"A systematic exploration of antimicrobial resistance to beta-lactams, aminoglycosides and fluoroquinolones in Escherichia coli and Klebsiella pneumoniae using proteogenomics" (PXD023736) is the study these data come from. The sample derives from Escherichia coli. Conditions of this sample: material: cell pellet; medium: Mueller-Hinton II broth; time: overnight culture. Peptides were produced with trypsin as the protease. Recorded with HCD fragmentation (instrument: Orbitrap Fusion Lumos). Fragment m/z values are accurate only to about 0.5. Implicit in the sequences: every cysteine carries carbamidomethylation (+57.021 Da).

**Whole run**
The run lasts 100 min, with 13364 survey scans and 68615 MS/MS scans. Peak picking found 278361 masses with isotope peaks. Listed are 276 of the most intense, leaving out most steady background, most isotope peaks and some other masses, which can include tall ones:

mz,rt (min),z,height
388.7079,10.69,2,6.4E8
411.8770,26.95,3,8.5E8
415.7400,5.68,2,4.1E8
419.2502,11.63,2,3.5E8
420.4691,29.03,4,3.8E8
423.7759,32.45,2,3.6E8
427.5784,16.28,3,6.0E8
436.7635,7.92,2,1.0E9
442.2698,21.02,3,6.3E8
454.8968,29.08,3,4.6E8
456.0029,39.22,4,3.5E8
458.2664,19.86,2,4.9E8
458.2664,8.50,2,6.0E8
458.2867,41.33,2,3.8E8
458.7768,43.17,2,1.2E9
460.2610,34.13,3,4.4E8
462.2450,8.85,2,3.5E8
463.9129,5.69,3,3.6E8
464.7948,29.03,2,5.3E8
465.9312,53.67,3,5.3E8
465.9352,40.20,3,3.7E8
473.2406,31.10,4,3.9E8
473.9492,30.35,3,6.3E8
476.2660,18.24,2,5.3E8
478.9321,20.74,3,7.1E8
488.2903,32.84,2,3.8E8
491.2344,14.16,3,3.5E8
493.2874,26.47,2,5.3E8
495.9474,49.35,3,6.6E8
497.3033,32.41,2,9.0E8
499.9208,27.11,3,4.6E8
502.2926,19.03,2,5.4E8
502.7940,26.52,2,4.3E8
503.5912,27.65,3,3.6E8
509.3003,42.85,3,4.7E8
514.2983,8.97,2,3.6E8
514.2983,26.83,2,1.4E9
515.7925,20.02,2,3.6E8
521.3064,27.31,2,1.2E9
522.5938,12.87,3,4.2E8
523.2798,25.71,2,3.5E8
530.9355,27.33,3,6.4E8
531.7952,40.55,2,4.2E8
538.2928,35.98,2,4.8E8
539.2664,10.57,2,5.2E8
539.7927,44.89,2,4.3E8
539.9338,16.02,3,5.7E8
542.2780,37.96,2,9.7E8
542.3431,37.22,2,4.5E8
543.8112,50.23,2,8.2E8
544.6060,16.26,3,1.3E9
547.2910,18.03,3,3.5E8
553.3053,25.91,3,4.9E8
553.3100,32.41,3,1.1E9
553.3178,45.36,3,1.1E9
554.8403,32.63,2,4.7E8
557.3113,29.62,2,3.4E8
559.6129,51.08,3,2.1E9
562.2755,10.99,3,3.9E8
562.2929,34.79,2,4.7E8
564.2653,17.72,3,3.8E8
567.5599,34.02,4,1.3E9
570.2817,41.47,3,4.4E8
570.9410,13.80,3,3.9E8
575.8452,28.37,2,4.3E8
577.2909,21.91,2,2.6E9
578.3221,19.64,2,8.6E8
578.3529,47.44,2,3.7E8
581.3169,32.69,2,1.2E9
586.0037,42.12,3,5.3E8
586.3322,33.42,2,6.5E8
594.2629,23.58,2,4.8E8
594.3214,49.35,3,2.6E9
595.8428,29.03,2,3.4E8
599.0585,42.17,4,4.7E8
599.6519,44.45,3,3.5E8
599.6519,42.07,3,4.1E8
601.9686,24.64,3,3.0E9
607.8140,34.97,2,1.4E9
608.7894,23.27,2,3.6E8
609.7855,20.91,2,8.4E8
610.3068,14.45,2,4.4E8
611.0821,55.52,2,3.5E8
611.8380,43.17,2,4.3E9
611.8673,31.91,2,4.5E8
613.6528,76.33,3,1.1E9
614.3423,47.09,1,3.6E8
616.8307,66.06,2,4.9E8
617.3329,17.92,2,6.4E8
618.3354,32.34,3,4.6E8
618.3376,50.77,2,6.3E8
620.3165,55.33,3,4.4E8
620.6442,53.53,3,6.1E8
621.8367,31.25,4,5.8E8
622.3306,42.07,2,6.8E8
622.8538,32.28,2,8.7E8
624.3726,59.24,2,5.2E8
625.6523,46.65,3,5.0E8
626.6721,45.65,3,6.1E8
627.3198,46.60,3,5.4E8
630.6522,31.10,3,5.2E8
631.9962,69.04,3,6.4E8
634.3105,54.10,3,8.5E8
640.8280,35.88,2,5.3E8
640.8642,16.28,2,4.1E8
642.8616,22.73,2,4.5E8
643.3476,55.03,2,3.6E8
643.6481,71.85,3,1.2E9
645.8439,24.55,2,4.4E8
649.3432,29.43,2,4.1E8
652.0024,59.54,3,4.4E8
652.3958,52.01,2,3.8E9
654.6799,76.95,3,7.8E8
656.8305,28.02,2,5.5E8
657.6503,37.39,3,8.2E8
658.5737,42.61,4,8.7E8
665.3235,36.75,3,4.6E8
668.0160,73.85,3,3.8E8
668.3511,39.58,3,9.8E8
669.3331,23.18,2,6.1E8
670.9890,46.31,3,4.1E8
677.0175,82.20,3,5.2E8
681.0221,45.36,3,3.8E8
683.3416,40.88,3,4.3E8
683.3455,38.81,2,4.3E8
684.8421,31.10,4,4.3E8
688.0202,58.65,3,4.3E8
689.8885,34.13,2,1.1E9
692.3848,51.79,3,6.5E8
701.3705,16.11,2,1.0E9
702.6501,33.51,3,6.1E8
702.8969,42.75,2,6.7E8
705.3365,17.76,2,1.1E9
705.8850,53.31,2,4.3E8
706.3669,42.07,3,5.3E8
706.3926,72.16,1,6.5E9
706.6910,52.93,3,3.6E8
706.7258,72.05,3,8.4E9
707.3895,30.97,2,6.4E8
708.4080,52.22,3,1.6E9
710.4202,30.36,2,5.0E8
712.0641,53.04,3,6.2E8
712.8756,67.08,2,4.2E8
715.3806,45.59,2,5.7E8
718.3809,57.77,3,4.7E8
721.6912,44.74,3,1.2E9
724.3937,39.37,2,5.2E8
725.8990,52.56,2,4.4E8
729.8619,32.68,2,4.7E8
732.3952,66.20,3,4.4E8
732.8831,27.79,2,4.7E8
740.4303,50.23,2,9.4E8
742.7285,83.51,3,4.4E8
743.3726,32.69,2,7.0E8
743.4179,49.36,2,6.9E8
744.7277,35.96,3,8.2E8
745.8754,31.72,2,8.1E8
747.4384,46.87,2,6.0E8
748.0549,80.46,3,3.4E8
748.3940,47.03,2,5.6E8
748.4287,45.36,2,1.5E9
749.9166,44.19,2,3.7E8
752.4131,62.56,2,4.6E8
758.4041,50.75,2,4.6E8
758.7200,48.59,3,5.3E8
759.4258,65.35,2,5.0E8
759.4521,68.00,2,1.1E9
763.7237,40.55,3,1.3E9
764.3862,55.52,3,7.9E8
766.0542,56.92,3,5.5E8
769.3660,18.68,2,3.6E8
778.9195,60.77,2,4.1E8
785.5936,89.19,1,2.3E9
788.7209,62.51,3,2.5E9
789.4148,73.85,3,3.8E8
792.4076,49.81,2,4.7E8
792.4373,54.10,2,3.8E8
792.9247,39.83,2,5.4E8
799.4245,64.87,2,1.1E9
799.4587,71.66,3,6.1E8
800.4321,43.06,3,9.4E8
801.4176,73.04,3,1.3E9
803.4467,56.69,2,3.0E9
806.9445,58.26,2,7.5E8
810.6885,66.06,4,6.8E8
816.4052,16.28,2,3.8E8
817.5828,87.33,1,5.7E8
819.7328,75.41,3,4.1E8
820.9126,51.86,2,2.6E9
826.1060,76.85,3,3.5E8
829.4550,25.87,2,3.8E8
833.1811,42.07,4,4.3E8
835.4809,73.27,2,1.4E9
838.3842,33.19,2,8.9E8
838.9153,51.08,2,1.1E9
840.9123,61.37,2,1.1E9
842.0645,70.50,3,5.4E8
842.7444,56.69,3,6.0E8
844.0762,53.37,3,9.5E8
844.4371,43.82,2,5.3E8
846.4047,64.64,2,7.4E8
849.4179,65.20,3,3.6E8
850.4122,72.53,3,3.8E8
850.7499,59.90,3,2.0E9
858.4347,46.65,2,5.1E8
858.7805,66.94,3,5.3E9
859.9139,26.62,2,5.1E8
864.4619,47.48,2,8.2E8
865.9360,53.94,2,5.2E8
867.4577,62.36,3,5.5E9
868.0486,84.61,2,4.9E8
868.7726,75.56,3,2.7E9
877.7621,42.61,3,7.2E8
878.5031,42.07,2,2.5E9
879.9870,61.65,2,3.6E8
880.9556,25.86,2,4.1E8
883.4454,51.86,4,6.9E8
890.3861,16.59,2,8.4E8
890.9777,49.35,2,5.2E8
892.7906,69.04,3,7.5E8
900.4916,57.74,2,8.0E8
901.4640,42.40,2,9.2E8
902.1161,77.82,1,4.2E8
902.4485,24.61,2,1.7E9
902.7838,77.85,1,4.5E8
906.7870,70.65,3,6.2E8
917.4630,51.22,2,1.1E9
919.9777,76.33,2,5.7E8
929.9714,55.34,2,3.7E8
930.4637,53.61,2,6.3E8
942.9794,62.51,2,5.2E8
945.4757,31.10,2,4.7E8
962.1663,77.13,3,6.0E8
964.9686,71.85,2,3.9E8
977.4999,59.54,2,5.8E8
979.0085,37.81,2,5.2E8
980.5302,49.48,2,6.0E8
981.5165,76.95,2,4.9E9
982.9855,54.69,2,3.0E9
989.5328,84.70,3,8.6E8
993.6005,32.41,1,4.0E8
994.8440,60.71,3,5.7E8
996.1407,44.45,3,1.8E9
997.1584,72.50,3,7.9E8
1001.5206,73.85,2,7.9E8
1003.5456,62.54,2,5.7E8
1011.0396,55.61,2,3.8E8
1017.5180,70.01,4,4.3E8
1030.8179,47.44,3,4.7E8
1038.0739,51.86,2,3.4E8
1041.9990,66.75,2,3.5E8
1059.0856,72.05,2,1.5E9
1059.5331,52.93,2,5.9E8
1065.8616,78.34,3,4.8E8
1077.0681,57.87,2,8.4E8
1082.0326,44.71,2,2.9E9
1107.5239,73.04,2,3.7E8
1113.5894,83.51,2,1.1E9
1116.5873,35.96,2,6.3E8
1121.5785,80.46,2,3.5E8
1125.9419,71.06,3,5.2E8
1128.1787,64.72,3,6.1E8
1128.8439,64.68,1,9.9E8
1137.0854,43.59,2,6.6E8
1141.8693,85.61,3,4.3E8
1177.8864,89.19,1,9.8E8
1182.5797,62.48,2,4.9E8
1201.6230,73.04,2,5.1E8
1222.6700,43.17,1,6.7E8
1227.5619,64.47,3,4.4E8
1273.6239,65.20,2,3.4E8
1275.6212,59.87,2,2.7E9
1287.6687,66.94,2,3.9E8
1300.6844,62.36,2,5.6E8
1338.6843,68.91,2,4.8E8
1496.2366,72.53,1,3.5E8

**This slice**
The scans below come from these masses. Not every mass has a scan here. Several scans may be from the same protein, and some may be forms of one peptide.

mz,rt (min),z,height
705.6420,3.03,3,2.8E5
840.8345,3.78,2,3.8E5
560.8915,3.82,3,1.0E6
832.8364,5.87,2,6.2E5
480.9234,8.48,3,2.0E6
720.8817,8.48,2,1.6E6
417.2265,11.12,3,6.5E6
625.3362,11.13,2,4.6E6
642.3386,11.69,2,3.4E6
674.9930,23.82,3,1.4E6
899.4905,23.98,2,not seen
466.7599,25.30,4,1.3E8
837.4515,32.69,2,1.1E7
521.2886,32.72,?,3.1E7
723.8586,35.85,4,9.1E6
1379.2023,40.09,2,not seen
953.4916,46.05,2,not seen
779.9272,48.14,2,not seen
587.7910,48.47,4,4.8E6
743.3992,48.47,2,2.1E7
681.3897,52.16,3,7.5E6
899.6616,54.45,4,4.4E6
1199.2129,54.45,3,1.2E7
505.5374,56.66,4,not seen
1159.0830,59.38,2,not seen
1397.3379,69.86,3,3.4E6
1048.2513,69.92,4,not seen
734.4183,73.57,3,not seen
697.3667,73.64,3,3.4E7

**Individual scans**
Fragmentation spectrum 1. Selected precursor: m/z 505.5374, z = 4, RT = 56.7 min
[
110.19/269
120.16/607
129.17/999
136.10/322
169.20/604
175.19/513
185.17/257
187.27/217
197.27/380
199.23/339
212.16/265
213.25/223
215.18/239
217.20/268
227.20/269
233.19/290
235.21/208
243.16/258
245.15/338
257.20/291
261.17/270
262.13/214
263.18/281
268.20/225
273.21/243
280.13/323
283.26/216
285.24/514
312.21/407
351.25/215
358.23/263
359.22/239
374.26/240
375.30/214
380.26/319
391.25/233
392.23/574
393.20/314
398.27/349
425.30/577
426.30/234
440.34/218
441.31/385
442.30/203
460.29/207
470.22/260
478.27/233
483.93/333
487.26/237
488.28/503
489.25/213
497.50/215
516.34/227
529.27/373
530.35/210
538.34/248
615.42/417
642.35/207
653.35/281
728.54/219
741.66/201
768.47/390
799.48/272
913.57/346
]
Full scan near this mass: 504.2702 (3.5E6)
Assignments:
m/z 175.19: y1+ +R
m/z 312.21: y2+ +H
m/z 425.30: y3+ +L
m/z 538.34: y4+ +I
m/z 653.35: y5+ +D
m/z 768.47: y6+ +D
m/z 441.31: y7++ +L
m/z 460.29: y12+++
m/z 285.24: b2+ +HF
m/z 398.27: b3+ +L
m/z 529.27: b4+ +M
m/z 642.35: b5+ +I
m/z 483.93: b8++ +KPV
m/z 741.66: b13++
m/z 257.20: a2+
m/z 380.26: b3-H2O+ or b10+++
m/z 110.19: imm. H
m/z 120.16: imm. F
Peptide call: HFLMIKPVATLDDILHR, 0.99
Protein: Probable acyltransferase FabY (fabY, P0ADQ4)

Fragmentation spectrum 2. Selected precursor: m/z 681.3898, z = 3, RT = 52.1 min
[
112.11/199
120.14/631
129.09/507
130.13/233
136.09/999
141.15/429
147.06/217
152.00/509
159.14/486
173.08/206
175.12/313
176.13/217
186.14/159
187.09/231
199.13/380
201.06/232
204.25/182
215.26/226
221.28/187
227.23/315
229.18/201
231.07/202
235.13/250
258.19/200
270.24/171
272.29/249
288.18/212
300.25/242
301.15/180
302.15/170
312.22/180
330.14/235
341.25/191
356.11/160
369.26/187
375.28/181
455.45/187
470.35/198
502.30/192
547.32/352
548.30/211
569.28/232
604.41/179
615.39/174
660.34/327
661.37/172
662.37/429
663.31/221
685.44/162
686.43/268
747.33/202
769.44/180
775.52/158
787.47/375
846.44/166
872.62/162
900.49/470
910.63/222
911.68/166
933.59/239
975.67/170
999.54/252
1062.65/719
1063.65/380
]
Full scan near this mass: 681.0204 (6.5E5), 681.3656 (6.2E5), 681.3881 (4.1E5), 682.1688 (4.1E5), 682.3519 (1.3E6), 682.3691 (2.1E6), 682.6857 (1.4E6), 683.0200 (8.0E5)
Assignments:
m/z 147.06: y1+ +K
m/z 204.25: y2+ +G
m/z 159.14: y3++ +L
m/z 685.44: y7+
m/z 910.63: y9+ +PQ
m/z 227.23: b2+ +LI
m/z 356.11: b3+ +E
m/z 615.39: b10++
m/z 129.09: y1-H2O+
m/z 186.14: y2-H2O+
m/z 187.09: y2-NH3+
m/z 300.25: y3-NH3+
m/z 199.13: a2+
m/z 136.09: imm. Y
m/z 911.68: y9+ isotope
Peptide call: LIEKIEDYQPQALAILGK, 0.99
Protein: G/U mismatch-specific DNA glycosylase (mug, P0A9H1)

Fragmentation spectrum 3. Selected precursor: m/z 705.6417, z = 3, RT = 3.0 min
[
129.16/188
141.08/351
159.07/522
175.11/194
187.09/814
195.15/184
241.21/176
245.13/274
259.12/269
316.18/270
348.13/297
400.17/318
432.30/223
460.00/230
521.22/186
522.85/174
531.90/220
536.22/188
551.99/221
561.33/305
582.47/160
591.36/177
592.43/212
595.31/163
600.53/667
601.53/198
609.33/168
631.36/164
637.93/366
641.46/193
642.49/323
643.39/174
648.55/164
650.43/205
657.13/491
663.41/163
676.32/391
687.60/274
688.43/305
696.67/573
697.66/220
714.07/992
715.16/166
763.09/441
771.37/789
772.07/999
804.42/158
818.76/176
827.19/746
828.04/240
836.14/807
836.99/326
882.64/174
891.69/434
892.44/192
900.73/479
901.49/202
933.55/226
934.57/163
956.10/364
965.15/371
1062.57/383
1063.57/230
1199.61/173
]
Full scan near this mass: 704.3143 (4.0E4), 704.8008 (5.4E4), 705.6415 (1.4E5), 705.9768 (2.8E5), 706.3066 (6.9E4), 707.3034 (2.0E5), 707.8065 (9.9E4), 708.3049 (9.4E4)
Assignments:
m/z 432.30: y3+ +ERK
m/z 561.33: y4+ +E
m/z 676.32: y5+ +D
m/z 804.42: y6+ +K
m/z 933.55: y7+ +E
m/z 1062.57: y8+ +E
m/z 531.90: y8++
m/z 1199.61: y9+ +H
m/z 600.53: y9++
m/z 714.07: y11++ +NL
m/z 771.37: y12++ +N(deam)
m/z 836.14: y13++ +E
m/z 900.73: y14++ +E
m/z 965.15: y15++ +E
m/z 187.09: b2+ +AD
m/z 316.18: b3+ +E
m/z 129.16: y1-H2O+
m/z 522.85: y8-H2O++
m/z 159.07: a2+
m/z 657.13: y10++ or b16+++
m/z 934.57: y7+ isotope
m/z 1063.57: y8+ isotope
Peptide call: ADEEEN(deam)NLHEEKDEERK, 0.55 / ADEEENN(deam)LHEEKDEERK, 0.45
Protein: Formate dehydrogenase-O iron-sulfur subunit (fdoH, P0AAJ5)

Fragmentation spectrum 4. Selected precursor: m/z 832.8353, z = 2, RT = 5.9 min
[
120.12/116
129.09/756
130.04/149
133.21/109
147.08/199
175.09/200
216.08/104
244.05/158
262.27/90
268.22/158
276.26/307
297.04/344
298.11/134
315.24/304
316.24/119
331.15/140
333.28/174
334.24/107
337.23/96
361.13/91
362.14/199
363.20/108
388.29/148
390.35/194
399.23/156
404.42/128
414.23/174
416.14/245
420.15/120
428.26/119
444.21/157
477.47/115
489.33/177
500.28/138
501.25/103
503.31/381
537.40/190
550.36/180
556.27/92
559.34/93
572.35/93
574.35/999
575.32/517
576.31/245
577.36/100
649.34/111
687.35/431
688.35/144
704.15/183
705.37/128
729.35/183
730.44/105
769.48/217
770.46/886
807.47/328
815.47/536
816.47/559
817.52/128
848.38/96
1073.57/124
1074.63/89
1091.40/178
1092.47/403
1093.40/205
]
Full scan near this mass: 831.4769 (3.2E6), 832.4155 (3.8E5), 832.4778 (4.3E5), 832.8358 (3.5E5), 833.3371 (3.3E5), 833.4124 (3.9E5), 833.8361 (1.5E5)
Assignments:
m/z 147.08: y1+ +K
m/z 420.15: y3+ +CL
m/z 477.47: y4+ +G
m/z 574.35: y5+ +P
m/z 1073.57: y9+
m/z 244.05: b2+ +KD
m/z 729.35: b6+
m/z 1091.40: b9+ +CSD
m/z 129.09: y1-H2O+
m/z 556.27: y5-H2O+
m/z 444.21: b4-NH3+
m/z 216.08: a2+
m/z 537.40: y9++ or b9-H2O++
m/z 730.44: b6+ isotope
m/z 1074.63: y9+ isotope
Peptide call: KDGCMHCSDPGCLK, 0.99
Protein: Formate dehydrogenase-O iron-sulfur subunit (fdoH, P0AAJ5)

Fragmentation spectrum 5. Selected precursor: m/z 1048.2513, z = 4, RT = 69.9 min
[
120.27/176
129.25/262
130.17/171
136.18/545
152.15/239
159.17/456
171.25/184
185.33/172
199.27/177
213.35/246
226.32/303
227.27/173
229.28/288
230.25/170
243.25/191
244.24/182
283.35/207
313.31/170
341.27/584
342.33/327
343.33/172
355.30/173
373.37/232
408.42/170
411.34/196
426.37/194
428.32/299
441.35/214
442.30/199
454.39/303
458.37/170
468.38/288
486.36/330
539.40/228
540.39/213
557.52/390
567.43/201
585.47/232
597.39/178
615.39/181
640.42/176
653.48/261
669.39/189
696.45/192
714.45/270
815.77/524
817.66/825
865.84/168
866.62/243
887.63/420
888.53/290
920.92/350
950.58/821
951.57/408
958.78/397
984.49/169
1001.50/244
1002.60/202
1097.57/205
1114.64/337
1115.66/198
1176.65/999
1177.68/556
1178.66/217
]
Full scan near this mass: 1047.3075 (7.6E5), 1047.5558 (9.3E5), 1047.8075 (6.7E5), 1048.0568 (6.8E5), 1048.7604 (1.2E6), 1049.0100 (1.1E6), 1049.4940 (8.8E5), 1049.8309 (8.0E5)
Assignments:
m/z 408.42: y3+ +NFK
m/z 539.40: y4+ +M
m/z 950.58: y8+
m/z 1176.65: y10+ +PE
m/z 815.77: y14++
m/z 373.37: b4+
m/z 486.36: b5+ +L
m/z 585.47: b6+ +V
m/z 714.45: b7+ +E
m/z 129.25: y1-H2O+
m/z 355.30: b4-H2O+
m/z 468.38: b5-H2O+
m/z 567.43: b6-H2O+
m/z 696.45: b7-H2O+
m/z 458.37: a5+
m/z 120.27: imm. F
m/z 136.18: imm. Y
m/z 159.17: imm. W
m/z 951.57: y8+ isotope
m/z 1177.68: y10+ isotope
Peptide call: GSVELVEIPTNDETNDNIVAYWTPDQLPEPGKEMNFK, 0.90
Protein: Glucans biosynthesis protein G (mdoG, P67556)

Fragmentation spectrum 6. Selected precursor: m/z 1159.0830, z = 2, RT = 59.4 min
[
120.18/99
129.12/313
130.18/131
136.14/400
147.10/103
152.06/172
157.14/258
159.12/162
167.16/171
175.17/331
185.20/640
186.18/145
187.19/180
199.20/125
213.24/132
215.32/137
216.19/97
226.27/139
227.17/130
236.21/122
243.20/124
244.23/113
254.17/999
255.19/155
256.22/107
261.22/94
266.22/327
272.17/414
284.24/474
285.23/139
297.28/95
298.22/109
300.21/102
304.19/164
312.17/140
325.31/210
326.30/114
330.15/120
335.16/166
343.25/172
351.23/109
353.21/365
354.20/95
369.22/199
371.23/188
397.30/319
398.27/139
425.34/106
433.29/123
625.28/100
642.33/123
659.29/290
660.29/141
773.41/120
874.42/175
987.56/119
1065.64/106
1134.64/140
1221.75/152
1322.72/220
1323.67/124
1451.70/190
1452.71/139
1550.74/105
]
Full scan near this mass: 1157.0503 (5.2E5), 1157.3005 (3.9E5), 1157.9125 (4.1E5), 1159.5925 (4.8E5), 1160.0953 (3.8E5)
Assignments:
m/z 175.17: y1+ +R
m/z 304.19: y2+ +E
m/z 433.29: y3+ +E
m/z 659.29: y5+ +PE
m/z 773.41: y6+ +N
m/z 874.42: y7+ +T
m/z 987.56: y8+ +I
m/z 1134.64: y9+ +F
m/z 1221.75: y10+ +S
m/z 1322.72: y11+ +T
m/z 1451.70: y12+ +E
m/z 1550.74: y13+ +V
m/z 185.20: b2+ +SP
m/z 272.17: b3+ +S
m/z 371.23: b4+ +V
m/z 642.33: y5-NH3+
m/z 167.16: b2-H2O+
m/z 254.17: b3-H2O+
m/z 353.21: b4-H2O+
m/z 343.25: a4+
m/z 157.14: a2+ or y1-H2O+
m/z 120.18: imm. F
m/z 354.20: b4-H2O+ isotope
m/z 660.29: y5+ isotope
m/z 1323.67: y11+ isotope
m/z 1452.71: y12+ isotope
Peptide call: SPSVPSVLVETSFITNPEEER, 0.99
Protein: N-acetylmuramoyl-L-alanine amidase AmiA (amiA, P36548)

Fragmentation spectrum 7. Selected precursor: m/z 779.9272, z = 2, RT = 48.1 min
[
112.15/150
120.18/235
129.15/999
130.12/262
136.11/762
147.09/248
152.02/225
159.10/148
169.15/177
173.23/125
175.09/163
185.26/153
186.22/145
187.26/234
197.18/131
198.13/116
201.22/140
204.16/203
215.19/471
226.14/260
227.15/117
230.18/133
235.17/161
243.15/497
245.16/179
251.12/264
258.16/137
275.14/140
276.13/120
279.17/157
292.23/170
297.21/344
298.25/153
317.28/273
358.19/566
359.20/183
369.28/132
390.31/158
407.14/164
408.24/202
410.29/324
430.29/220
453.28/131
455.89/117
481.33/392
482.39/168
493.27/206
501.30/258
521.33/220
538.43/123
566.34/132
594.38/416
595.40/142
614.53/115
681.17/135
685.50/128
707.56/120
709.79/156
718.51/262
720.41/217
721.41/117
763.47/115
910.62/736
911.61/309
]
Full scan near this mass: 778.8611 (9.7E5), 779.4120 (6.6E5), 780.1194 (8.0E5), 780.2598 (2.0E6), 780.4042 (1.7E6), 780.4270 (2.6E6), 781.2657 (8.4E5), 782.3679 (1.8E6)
Relative to scan 2, the neutral mass is about 483.31 Da lighter. The peaks in common include that scan's y1+, y2+, y7+ and y9+.
Assignments:
m/z 147.09: y1+ +K
m/z 204.16: y2+ +G
m/z 317.28: y3+ +L
m/z 430.29: y4+ +I
m/z 501.30: y5+ +A
m/z 614.53: y6+ +L
m/z 685.50: y7+ +A
m/z 910.62: y9+ +PQ
m/z 455.89: y9++
m/z 243.15: b2+ +IE
m/z 358.19: b3+ +D
m/z 521.33: b4+ +Y
m/z 129.15: y1-H2O+
m/z 215.19: a2+
m/z 493.27: a4+
m/z 136.11: imm. Y
m/z 359.20: b3+ isotope
m/z 911.61: y9+ isotope
Peptide call: IEDYQPQALAILGK, 0.99
Protein: G/U mismatch-specific DNA glycosylase (mug, P0A9H1)

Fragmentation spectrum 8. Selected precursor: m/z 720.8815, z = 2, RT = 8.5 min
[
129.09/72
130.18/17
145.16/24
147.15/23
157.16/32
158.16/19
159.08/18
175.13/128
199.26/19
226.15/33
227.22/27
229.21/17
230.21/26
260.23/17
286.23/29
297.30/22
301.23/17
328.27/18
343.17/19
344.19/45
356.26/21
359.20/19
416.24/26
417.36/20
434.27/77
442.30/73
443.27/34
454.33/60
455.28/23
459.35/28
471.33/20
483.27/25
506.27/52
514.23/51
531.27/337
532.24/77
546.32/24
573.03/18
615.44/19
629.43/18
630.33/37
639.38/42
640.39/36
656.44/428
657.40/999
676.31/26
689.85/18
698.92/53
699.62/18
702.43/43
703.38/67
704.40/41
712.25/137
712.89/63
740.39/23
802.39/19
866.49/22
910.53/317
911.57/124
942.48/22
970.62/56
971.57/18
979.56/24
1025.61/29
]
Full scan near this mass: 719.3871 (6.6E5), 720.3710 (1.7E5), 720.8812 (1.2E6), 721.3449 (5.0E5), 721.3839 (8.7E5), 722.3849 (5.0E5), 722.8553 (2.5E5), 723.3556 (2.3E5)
Assignments:
m/z 175.13: y1+ +R
m/z 471.33: y4+ +PQA
m/z 639.38: y6+ +PA
m/z 740.39: y7+ +T
m/z 910.53: y9+ +GL
m/z 1025.61: y10+ +N(deam)
m/z 416.24: b4+
m/z 531.27: b5+ +N(deam)
m/z 802.39: b8+ +GLT
m/z 970.62: b10+ +PA
m/z 157.16: y1-H2O+
m/z 356.26: y3-H2O+
m/z 454.33: y4-NH3+
m/z 226.15: b2-H2O+
m/z 297.30: b3-H2O+
m/z 514.23: b5-NH3+
m/z 129.09: a1+
m/z 942.48: a10+
m/z 455.28: y4-NH3+ isotope
m/z 532.24: b5+ isotope
m/z 911.57: y9+ isotope
m/z 971.57: b10+ isotope
Peptide call: RSATN(deam)GLTPAPQAR, 0.90
Protein: Formate dehydrogenase-O iron-sulfur subunit (fdoH, P0AAJ5)

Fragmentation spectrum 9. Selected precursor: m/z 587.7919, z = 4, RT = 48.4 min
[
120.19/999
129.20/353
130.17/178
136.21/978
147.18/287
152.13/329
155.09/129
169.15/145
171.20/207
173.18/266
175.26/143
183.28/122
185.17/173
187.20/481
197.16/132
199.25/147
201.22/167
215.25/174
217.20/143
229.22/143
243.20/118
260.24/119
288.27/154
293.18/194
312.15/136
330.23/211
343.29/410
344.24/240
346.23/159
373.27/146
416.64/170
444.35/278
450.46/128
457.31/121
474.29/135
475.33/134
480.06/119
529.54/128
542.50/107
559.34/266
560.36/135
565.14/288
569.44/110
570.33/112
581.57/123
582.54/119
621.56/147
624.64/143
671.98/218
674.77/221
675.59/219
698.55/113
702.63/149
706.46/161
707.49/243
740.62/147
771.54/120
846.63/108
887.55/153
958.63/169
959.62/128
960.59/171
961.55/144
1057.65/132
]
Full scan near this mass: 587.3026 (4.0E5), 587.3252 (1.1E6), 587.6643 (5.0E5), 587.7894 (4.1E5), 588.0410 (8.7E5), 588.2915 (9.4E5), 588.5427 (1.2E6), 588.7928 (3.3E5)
Assignments:
m/z 147.18: y1+ +K
m/z 343.29: y3+ +PV
m/z 444.35: y4+ +T
m/z 559.34: y5+ +D
m/z 706.46: y6+ +F
m/z 1057.65: y9+ +GMY
m/z 529.54: y9++
m/z 199.25: b2+ +TP
m/z 346.23: b3+ +F
m/z 474.29: b4+ +K
m/z 674.77: b11++
m/z 740.62: b12++ +M
m/z 129.20: y1-H2O+
m/z 457.31: b4-NH3+
m/z 569.44: b5-H2O+
m/z 570.33: b5-NH3+
m/z 171.20: a2+
m/z 120.19: imm. F
m/z 136.21: imm. Y
Peptide call: TPFKLEFYHQGMYFDTPVK, 0.99
Protein: Glucans biosynthesis protein G (mdoG, P67556)

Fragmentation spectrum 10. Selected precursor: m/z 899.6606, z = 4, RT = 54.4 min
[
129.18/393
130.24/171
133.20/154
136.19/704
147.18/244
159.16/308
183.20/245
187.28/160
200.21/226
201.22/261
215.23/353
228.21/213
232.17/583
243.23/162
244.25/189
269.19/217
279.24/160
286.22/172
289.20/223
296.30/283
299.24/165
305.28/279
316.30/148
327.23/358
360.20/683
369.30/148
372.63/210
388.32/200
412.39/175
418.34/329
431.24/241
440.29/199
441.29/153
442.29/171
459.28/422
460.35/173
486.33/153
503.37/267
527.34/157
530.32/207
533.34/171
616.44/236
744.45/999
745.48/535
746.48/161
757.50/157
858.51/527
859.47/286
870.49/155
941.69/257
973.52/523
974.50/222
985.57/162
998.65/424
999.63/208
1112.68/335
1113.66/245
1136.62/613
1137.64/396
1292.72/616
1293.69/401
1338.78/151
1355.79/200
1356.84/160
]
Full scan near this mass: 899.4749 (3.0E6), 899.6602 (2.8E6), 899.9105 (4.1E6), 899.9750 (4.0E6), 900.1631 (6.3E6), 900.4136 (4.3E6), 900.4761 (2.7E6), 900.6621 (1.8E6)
Assignments:
m/z 147.18: y1+ +K
m/z 305.28: y3+ +SA
m/z 418.34: y4+ +L
m/z 533.34: y5+ +D
m/z 744.45: y7+ +PN
m/z 858.51: y8+ +N
m/z 973.52: y9+ +D
m/z 1136.62: y10+ +Y
m/z 1292.72: y12+ +GV
m/z 232.17: b2+ +AC
m/z 360.20: b3+ +Q
m/z 459.28: b4+ +V
m/z 530.32: b5+ +A
m/z 129.18: y1-H2O+
m/z 200.21: y2-H2O+
m/z 201.22: y2-NH3+
m/z 442.29: b4-NH3+
m/z 431.24: a4+
m/z 136.19: imm. Y
m/z 159.16: imm. W
m/z 460.35: b4+ isotope
m/z 745.48: y7+ isotope
m/z 859.47: y8+ isotope
m/z 974.50: y9+ isotope
m/z 1137.64: y10+ isotope
m/z 1293.69: y12+ isotope
Peptide call: ACQVACSEWNDIRDTVGNNIGVYDNPNDLSAK, 0.90
Protein: Formate dehydrogenase-O iron-sulfur subunit (fdoH, P0AAJ5)

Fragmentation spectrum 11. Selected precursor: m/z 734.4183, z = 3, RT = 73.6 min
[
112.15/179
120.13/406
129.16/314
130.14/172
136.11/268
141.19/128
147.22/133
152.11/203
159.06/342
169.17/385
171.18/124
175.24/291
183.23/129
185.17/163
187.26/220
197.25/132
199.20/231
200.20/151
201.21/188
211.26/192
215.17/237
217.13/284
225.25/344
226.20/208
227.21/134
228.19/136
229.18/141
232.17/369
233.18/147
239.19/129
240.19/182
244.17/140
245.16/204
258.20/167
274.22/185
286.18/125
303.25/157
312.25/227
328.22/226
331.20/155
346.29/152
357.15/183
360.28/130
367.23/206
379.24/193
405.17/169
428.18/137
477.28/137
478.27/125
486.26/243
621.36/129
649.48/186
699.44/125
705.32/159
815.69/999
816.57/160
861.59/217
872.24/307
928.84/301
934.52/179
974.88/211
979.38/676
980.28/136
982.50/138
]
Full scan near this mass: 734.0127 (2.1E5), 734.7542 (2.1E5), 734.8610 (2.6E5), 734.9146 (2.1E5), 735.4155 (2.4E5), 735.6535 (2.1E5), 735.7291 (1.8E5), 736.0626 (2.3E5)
Assignments:
m/z 175.24: y1+ +R
m/z 649.48: y5+
m/z 815.69: y13++
m/z 872.24: y14++ +L
m/z 928.84: y15++ +L
m/z 979.38: y16++ +T
m/z 245.16: b2+ +LM
m/z 346.29: b3+ +T
m/z 328.22: b3-H2O+
m/z 217.13: a2+
m/z 120.13: imm. F
Peptide call: LMTLLPQLLEREDFTLLR, 0.80
Protein: RecBCD enzyme subunit RecC (recC, P07648), if the peptide is right

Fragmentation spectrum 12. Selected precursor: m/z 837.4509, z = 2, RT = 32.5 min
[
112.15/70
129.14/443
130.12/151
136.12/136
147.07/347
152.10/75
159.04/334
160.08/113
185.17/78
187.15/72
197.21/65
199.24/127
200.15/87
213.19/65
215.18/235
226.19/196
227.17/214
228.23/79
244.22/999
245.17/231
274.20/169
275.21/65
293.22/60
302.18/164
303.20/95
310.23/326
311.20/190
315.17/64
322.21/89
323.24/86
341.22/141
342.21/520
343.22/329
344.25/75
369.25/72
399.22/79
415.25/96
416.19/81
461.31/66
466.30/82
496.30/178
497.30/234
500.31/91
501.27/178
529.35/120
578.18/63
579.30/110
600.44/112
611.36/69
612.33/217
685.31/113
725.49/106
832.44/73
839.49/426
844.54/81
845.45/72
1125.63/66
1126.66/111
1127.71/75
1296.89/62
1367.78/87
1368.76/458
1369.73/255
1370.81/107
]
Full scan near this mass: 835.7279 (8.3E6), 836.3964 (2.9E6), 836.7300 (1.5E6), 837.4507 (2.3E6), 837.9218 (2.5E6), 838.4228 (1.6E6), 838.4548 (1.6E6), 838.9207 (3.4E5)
Assignments:
m/z 147.07: y1+ +K
m/z 187.15: b2+ +DA
m/z 399.22: b4+ +LV
m/z 129.14: y1-H2O+
m/z 159.04: a2+
Peptide call: DALVADFPGLTRDRK, 0.30 / Q(deam)LAPLGFDLMSQKPK, 0.25 / QLAPLGFDLMSQ(deam)KPK, 0.05

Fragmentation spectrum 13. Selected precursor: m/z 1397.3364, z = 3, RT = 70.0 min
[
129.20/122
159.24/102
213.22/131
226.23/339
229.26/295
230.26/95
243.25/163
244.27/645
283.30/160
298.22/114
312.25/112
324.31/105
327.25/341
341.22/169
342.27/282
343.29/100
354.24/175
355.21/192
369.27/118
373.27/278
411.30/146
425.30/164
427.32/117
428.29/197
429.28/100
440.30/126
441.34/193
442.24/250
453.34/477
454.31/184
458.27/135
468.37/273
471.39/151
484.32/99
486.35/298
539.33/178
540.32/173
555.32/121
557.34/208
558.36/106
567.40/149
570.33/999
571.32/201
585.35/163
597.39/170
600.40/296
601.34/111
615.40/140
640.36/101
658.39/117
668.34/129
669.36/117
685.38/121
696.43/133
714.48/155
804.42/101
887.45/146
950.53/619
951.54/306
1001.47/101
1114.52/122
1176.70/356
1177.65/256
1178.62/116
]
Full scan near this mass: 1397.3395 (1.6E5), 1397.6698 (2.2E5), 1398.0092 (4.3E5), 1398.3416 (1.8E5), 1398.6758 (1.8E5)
Same neutral mass as scan 5, in a different charge state and at about the same time. The peaks in common include that scan's b4+, b5+, b6+, b7+, y4+, y8+ and y10+.
Assignments:
m/z 539.33: y4+
m/z 668.34: y5+ +E
m/z 427.32: y7++ +GK
m/z 950.53: y8+ +P
m/z 1176.70: y10+ +PE
m/z 244.27: b3+ +GSV
m/z 373.27: b4+ +E
m/z 486.35: b5+ +L
m/z 585.35: b6+ +V
m/z 714.48: b7+ +E
m/z 570.33: b11++
m/z 129.20: y1-H2O+
m/z 226.23: b3-H2O+
m/z 355.21: b4-H2O+
m/z 468.37: b5-H2O+
m/z 567.40: b6-H2O+
m/z 696.43: b7-H2O+
m/z 159.24: imm. W
m/z 951.54: y8+ isotope
m/z 1177.65: y10+ isotope
Peptide call: GSVELVEIPTNDETNDNIVAYWTPDQLPEPGKEMNFK, 0.90
Protein: Glucans biosynthesis protein G (mdoG, P67556)

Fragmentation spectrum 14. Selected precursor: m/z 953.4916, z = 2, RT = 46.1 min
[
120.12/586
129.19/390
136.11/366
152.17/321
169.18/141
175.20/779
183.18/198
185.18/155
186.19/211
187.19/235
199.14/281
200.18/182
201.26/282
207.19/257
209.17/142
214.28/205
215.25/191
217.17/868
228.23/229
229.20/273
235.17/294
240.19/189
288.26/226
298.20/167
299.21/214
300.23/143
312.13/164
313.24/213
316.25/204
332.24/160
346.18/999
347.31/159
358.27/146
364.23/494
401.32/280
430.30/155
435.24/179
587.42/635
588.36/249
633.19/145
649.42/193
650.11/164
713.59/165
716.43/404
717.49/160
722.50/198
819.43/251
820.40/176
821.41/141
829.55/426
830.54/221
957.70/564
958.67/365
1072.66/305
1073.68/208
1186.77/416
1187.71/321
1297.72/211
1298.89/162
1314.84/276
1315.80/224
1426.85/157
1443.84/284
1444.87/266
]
Assignments:
m/z 175.20: y1+ +R
m/z 288.26: y2+ +I
m/z 401.32: y3+ +L
m/z 587.42: y4+ +W
m/z 716.43: y5+ +E
m/z 829.55: y6+ +L
m/z 957.70: y7+ +K
m/z 1072.66: y8+ +D
m/z 1186.77: y9+ +N
m/z 1314.84: y10+ +Q
m/z 1443.84: y11+ +E
m/z 722.50: y11++
m/z 235.17: b2+ +FS
m/z 364.23: b3+ +E
m/z 1297.72: y10-NH3+
m/z 713.59: y11-H2O++
m/z 217.17: b2-H2O+
m/z 346.18: b3-H2O+
m/z 207.19: a2+
m/z 435.24: a4+
m/z 588.36: y4+ isotope
m/z 717.49: y5+ isotope
m/z 830.54: y6+ isotope
m/z 958.67: y7+ isotope
m/z 1073.68: y8+ isotope
m/z 1187.71: y9+ isotope
m/z 1298.89: y10-NH3+ isotope
m/z 1315.80: y10+ isotope
m/z 1444.87: y11+ isotope
Peptide call: FSEVEQNDKLEWLIR, 0.99
Protein: Formate dehydrogenase-O iron-sulfur subunit (fdoH, P0AAJ5)

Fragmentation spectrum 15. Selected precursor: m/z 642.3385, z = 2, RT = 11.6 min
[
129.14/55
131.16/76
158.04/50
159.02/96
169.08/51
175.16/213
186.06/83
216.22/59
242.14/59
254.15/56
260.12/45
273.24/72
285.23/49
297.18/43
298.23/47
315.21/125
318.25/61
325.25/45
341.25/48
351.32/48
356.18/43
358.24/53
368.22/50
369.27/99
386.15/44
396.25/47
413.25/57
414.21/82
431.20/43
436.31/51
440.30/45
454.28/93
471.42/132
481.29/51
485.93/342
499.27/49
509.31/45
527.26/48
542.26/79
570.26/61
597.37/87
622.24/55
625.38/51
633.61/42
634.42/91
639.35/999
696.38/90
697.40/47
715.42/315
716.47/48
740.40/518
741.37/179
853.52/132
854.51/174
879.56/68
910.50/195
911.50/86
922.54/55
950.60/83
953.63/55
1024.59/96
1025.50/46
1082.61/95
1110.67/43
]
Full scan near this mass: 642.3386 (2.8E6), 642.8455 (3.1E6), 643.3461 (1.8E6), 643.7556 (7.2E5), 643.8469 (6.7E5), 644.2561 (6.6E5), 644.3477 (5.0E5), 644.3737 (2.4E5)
Against scan 8, the neutral mass is about 157.09 Da lighter. Shared peaks include scan 8's y1+, y4+, y6+ and y7+.
Assignments:
m/z 175.16: y1+ +R
m/z 471.42: y4+ +PQA
m/z 542.26: y5+ +A
m/z 639.35: y6+ +P
m/z 740.40: y7+ +T
m/z 853.52: y8+ +L
m/z 1024.59: y10+ +NG
m/z 159.02: b2+ +SA
m/z 260.12: b3+ +T
m/z 431.20: b5+ +NG
m/z 158.04: y1-NH3+
m/z 454.28: y4-NH3+
m/z 242.14: b3-H2O+
m/z 413.25: b5-H2O+
m/z 414.21: b5-NH3+
m/z 527.26: b6-NH3+
m/z 131.16: a2+
m/z 910.50: y9+ or b10+
m/z 741.37: y7+ isotope
m/z 1025.50: y10+ isotope
Peptide call: SATNGLTPAPQAR, 0.99
Protein: Formate dehydrogenase-O iron-sulfur subunit (fdoH, P0AAJ5)

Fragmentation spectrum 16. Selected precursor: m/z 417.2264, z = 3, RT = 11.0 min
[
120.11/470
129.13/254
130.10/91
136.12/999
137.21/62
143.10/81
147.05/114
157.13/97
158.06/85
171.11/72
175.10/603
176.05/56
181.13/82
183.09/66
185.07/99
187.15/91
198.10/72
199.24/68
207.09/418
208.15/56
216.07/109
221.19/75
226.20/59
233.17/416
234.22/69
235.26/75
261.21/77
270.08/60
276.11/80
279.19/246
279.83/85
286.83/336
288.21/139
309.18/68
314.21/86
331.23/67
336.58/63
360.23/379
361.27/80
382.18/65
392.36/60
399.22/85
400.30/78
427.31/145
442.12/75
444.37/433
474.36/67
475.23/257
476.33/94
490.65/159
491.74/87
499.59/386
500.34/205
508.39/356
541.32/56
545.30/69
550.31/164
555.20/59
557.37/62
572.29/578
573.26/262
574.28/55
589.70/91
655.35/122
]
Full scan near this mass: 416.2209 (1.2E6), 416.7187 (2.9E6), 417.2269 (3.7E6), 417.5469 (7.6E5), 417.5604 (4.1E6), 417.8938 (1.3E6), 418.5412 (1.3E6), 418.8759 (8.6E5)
Assignments:
m/z 175.10: y1+ +R
m/z 331.23: y2+ +R
m/z 557.37: y4+ +II
m/z 279.19: y4++
m/z 508.39: y8++
m/z 589.70: y9++ +Y
m/z 235.26: b2+ +AY
m/z 157.13: y1-H2O+
m/z 314.21: y2-NH3+
m/z 427.31: y3-NH3+
m/z 207.09: a2+
m/z 444.37: y3+ or y7++
m/z 136.12: imm. Y
Peptide call: AYQSQDIIRR, 0.99
Protein: Formate dehydrogenase-O iron-sulfur subunit (fdoH, P0AAJ5)

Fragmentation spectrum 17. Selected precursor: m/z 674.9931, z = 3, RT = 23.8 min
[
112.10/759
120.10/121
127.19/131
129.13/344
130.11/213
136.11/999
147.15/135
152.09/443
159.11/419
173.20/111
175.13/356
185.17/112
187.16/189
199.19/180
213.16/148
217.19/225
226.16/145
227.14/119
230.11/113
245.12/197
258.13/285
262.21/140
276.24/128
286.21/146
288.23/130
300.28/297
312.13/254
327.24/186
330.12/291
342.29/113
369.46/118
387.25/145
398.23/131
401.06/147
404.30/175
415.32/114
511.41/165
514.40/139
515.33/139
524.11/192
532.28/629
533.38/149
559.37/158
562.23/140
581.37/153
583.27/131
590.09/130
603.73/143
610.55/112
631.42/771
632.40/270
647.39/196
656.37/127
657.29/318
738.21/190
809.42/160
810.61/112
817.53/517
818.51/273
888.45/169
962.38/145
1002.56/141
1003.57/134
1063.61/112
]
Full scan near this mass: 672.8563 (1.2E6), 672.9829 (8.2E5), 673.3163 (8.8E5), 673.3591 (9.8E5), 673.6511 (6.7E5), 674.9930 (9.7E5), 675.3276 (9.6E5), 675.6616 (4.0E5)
Assignments:
m/z 175.13: y1+ +R
m/z 276.24: y2+ +T
m/z 404.30: y3+ +Q
m/z 532.28: y4+ +Q
m/z 631.42: y5+ +V
m/z 817.53: y6+ +W
m/z 888.45: y7+ +A
m/z 1002.56: y8+ +N
m/z 245.12: b2+ +DE
m/z 809.42: b7+
m/z 511.41: b9++ +PD
m/z 603.73: b11++ +NA
m/z 258.13: y2-H2O+
m/z 387.25: y3-NH3+
m/z 217.19: a2+
m/z 559.37: y9++ or b10-H2O++
m/z 159.11: imm. W
m/z 533.38: y4+ isotope
m/z 632.40: y5+ isotope
m/z 818.51: y6+ isotope
Peptide call: DEDKLHAPDNAWVQQTR, 0.99
Protein: Glucans biosynthesis protein G (mdoG, P67556)

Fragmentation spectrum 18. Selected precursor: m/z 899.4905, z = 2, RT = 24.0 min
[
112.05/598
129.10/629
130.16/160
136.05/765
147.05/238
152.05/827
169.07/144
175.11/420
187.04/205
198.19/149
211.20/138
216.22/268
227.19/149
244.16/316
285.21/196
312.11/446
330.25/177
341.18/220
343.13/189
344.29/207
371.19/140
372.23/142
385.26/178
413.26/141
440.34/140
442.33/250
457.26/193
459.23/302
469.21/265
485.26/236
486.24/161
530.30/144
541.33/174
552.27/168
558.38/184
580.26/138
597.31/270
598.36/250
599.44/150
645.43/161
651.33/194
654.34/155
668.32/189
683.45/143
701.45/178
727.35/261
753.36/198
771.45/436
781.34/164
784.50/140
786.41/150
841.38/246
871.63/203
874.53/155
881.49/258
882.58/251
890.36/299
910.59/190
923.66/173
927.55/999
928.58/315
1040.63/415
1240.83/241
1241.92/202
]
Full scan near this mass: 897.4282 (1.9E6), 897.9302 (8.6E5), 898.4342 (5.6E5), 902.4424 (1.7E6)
Assignments:
m/z 147.05: y1+ +K
m/z 701.45: y6+
m/z 927.55: y8+ +PE
m/z 1040.63: y9+ +L
m/z 1240.83: y11+ +SL
m/z 216.22: b2+ +SK
m/z 344.29: b3+ +Q
m/z 459.23: b4+ +D
m/z 558.38: b5+ +V
m/z 645.43: b6+ +S
m/z 871.63: b8+ +LL
m/z 129.10: y1-H2O+
m/z 683.45: y6-H2O+
m/z 198.19: b2-H2O+
m/z 541.33: b5-NH3+
m/z 530.30: a5+
m/z 442.33: y4-NH3+ or b4-NH3+
m/z 928.58: y8+ isotope
m/z 1241.92: y11+ isotope
Peptide call: SKQDVSLLPENQQALK, 0.99
Protein: Transcriptional regulatory protein BtsR (btsR, P0DUE6)

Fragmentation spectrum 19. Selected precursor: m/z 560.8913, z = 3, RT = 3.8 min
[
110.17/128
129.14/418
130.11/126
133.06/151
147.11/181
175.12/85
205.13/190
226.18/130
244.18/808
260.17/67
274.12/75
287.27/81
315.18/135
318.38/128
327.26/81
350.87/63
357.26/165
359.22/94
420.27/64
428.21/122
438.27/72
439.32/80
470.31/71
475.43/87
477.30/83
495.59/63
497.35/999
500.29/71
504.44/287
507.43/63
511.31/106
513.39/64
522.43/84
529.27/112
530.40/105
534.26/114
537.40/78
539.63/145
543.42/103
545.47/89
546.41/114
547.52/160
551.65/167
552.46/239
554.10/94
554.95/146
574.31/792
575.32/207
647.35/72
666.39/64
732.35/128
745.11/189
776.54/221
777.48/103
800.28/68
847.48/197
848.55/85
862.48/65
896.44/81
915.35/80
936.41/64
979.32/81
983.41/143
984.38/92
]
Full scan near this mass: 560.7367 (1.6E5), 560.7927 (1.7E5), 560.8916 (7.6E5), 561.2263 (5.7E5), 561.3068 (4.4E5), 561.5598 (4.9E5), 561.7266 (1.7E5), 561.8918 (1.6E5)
Relative to scan 4, the neutral mass is about 16.00 Da heavier. The peaks in common include scan 4's b2+, y1+, y3+, y4+ and y5+.
Assignments:
m/z 147.11: y1+ +K
m/z 260.17: y2+ +L
m/z 420.27: y3+ +C
m/z 477.30: y4+ +G
m/z 574.31: y5+ +P
m/z 936.41: y8+ +CSD
m/z 537.40: y9++ +H
m/z 244.18: b2+ +KD
m/z 554.10: b9++
m/z 129.14: y1-H2O+
m/z 226.18: b2-H2O+
m/z 554.95: precursor-H2O+++
m/z 110.17: imm. H
m/z 575.32: y5+ isotope
Peptide call: KDGCM(ox)HCSDPGCLK, 0.99
Protein: Formate dehydrogenase-O iron-sulfur subunit (fdoH, P0AAJ5)

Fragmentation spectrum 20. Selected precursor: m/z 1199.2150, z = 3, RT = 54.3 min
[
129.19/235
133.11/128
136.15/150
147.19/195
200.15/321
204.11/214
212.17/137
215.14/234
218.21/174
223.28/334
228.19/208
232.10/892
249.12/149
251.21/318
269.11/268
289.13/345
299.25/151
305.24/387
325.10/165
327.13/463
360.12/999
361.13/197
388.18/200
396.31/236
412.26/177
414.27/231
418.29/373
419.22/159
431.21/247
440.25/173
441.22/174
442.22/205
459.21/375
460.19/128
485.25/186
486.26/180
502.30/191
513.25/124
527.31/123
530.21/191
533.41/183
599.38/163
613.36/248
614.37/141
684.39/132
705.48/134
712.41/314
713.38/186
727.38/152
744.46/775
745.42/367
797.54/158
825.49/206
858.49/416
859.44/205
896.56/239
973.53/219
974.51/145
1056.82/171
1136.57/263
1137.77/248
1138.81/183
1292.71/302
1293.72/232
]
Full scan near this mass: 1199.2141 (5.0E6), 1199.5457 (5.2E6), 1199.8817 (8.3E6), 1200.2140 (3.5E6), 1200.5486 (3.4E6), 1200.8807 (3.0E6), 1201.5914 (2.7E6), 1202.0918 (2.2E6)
The same neutral mass as scan 10, in a different charge state and at about the same time. Shared peaks include that scan's y3+, y4+, y5+, y7+, y8+, y9+, y10+ and y12+.
Assignments:
m/z 147.19: y1+ +K
m/z 218.21: y2+ +A
m/z 305.24: y3+ +S
m/z 418.29: y4+ +L
m/z 533.41: y5+ +D
m/z 744.46: y7+ +PN
m/z 858.49: y8+ +N
m/z 973.53: y9+ +D
m/z 1136.57: y10+ +Y
m/z 1292.71: y12+ +GV
m/z 797.54: y22+++
m/z 232.10: b2+ +AC
m/z 360.12: b3+ +Q
m/z 459.21: b4+ +V
m/z 530.21: b5+ +A
m/z 129.19: y1-H2O+
m/z 200.15: y2-H2O+
m/z 727.38: y7-NH3+
m/z 441.22: b4-H2O+
m/z 442.22: b4-NH3+
m/z 513.25: b5-NH3+
m/z 204.11: a2+
m/z 431.21: a4+
m/z 502.30: a5+
m/z 136.15: imm. Y
m/z 361.13: b3+ isotope
m/z 460.19: b4+ isotope
m/z 745.42: y7+ isotope
m/z 859.44: y8+ isotope
m/z 974.51: y9+ isotope
m/z 1293.72: y12+ isotope
Peptide call: ACQVACSEWNDIRDTVGNNIGVYDNPNDLSAK, 0.90
Protein: Formate dehydrogenase-O iron-sulfur subunit (fdoH, P0AAJ5)

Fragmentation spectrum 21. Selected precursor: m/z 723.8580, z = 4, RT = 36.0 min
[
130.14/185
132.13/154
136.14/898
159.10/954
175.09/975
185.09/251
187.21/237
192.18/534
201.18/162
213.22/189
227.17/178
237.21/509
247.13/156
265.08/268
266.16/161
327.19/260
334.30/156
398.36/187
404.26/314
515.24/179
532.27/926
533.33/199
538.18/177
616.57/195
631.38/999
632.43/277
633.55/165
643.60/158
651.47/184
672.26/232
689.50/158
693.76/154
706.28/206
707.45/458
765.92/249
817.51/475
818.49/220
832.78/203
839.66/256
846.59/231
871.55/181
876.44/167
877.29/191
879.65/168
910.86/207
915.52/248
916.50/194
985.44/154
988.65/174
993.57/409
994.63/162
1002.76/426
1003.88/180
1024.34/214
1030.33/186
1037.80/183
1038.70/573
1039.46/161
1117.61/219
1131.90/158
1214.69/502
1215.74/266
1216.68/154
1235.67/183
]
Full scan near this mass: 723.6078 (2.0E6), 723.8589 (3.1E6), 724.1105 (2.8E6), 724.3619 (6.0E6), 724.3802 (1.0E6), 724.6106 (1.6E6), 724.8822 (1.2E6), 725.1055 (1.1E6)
Assignments:
m/z 175.09: y1+ +R
m/z 404.26: y3+ +QT
m/z 532.27: y4+ +Q
m/z 631.38: y5+ +V
m/z 817.51: y6+ +W
m/z 1117.61: y9+ +DNA
m/z 1214.69: y10+ +P
m/z 643.60: y11++ +A
m/z 832.78: y14++ +KLH
m/z 265.08: b2+ +YT
m/z 839.66: b14++
m/z 515.24: y4-NH3+
m/z 871.55: y7-NH3+
m/z 985.44: y8-NH3+
m/z 247.13: b2-H2O+
m/z 993.57: b17-H2O++
m/z 1235.67: b21-H2O++
m/z 237.21: a2+
m/z 1002.76: b17++ or y8+
m/z 136.14: imm. Y
m/z 159.10: imm. W
m/z 533.33: y4+ isotope
m/z 632.43: y5+ isotope
m/z 818.49: y6+ isotope
m/z 1215.74: y10+ isotope
Peptide call: YTITFSRDEDKLHAPDNAWVQQTR isolated at M+1, 0.85
Protein: Glucans biosynthesis protein G (mdoG, P67556)

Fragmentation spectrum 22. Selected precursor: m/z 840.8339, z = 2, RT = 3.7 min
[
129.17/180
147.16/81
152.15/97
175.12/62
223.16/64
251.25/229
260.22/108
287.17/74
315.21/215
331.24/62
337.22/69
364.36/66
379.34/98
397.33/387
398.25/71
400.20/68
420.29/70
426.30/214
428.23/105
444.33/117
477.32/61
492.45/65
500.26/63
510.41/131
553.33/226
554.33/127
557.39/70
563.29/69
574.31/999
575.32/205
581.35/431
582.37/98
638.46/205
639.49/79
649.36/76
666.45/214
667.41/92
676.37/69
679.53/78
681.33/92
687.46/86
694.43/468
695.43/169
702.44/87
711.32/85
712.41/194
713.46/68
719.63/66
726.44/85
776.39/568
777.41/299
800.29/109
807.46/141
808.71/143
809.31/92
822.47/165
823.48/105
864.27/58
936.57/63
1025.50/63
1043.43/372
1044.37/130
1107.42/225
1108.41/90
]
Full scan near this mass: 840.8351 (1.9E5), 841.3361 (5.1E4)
Same neutral mass as scan 19, in a different charge state and at about the same time. Recurring here: scan 19's y1+, y2+, y3+, y4+, y5+ and y8+.
Assignments:
m/z 147.16: y1+ +K
m/z 260.22: y2+ +L
m/z 420.29: y3+ +C
m/z 477.32: y4+ +G
m/z 574.31: y5+ +P
m/z 776.39: y7+ +SD
m/z 936.57: y8+ +C
m/z 719.63: y12++
m/z 1107.42: b9+
m/z 129.17: y1-H2O+
m/z 557.39: y5-NH3+
m/z 444.33: b4-NH3+ or b7-H2O++
m/z 575.32: y5+ isotope
m/z 777.41: y7+ isotope
m/z 1108.41: b9+ isotope
Peptide call: KDGCM(ox)HCSDPGCLK, 0.99
Protein: Formate dehydrogenase-O iron-sulfur subunit (fdoH, P0AAJ5)

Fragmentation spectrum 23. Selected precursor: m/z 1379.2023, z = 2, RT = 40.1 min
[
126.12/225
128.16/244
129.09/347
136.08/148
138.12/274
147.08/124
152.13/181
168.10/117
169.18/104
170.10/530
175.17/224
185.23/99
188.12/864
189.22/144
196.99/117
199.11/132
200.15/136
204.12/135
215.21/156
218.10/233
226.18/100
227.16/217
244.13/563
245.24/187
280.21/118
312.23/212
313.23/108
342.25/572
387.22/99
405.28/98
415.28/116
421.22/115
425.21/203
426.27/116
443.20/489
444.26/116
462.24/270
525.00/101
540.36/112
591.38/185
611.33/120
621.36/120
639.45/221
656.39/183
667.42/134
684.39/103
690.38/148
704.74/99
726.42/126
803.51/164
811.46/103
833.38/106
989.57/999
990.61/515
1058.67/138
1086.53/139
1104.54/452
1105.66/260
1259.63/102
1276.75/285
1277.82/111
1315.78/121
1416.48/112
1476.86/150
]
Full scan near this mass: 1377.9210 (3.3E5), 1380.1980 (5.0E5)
Assignments:
m/z 175.17: y1+ +R
m/z 462.24: y4+ +STV
m/z 591.38: y5+ +E
m/z 690.38: y6+ +V
m/z 803.51: y7+ +I
m/z 989.57: y9+ +GE
m/z 1104.54: y10+ +N(deam)
m/z 1276.75: y12+ +GD
m/z 1476.86: y14+ +SI
m/z 684.39: b6+
m/z 1259.63: y12-NH3+
m/z 667.42: b6-NH3+
m/z 656.39: a6+
m/z 990.61: y9+ isotope
m/z 1105.66: y10+ isotope
m/z 1277.82: y12+ isotope
Peptide call: KLPEDTPVTAQTSIGDN(deam)GEIVESTVR, 0.90
Protein: Glucans biosynthesis protein G (mdoG, P67556)

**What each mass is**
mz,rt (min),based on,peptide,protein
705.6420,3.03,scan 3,ADEEEN(deam)NLHEEKDEERK (site uncertain),fdoH
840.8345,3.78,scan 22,KDGCM(ox)HCSDPGCLK,fdoH
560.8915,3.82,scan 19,KDGCM(ox)HCSDPGCLK,fdoH
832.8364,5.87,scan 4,KDGCMHCSDPGCLK,fdoH
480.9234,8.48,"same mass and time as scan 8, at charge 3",RSATN(deam)GLTPAPQAR,fdoH
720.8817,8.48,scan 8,RSATN(deam)GLTPAPQAR,fdoH
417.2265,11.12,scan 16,AYQSQDIIRR,fdoH
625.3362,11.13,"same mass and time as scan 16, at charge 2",AYQSQDIIRR,fdoH
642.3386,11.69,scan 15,SATNGLTPAPQAR,fdoH
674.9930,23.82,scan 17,DEDKLHAPDNAWVQQTR,mdoG
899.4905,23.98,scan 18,SKQDVSLLPENQQALK,btsR
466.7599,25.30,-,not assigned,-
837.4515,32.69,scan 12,DALVADFPGLTRDRK (only a guess),-
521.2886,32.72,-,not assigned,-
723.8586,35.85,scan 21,YTITFSRDEDKLHAPDNAWVQQTR isolated at M+1,mdoG
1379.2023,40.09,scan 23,KLPEDTPVTAQTSIGDN(deam)GEIVESTVR,mdoG
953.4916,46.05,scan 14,FSEVEQNDKLEWLIR,fdoH
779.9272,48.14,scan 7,IEDYQPQALAILGK,mug
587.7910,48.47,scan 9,TPFKLEFYHQGMYFDTPVK,mdoG
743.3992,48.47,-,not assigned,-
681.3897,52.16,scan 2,LIEKIEDYQPQALAILGK,mug
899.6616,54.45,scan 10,ACQVACSEWNDIRDTVGNNIGVYDNPNDLSAK,fdoH
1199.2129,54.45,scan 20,ACQVACSEWNDIRDTVGNNIGVYDNPNDLSAK,fdoH
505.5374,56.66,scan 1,HFLMIKPVATLDDILHR,fabY
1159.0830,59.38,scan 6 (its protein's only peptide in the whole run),SPSVPSVLVETSFITNPEEER,amiA (rests on one peptide)
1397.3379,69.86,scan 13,GSVELVEIPTNDETNDNIVAYWTPDQLPEPGKEMNFK,mdoG
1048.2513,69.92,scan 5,GSVELVEIPTNDETNDNIVAYWTPDQLPEPGKEMNFK,mdoG
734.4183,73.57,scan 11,LMTLLPQLLEREDFTLLR (uncertain),"recC, if the peptide is right"
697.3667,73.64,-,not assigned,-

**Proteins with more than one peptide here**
- Scans 2 and 7: 2 peptides of G/U mismatch-specific DNA glycosylase (mug, P0A9H1). These scans cover residues 92-109 of its 168 residues.
- Scans 3, 4, 8, 10, 14, 15, 16, 19, 20 and 22: 7 peptides of Formate dehydrogenase-O iron-sulfur subunit (fdoH, P0AAJ5). These scans cover residues 2-24, 44-75, 82-110 and 284-300 of its 300 residues.
- Scans 5, 9, 13, 17, 21 and 23: 5 peptides of Glucans biosynthesis protein G (mdoG, P67556). These scans cover residues 76-94, 346-406 and 438-463 of its 511 residues.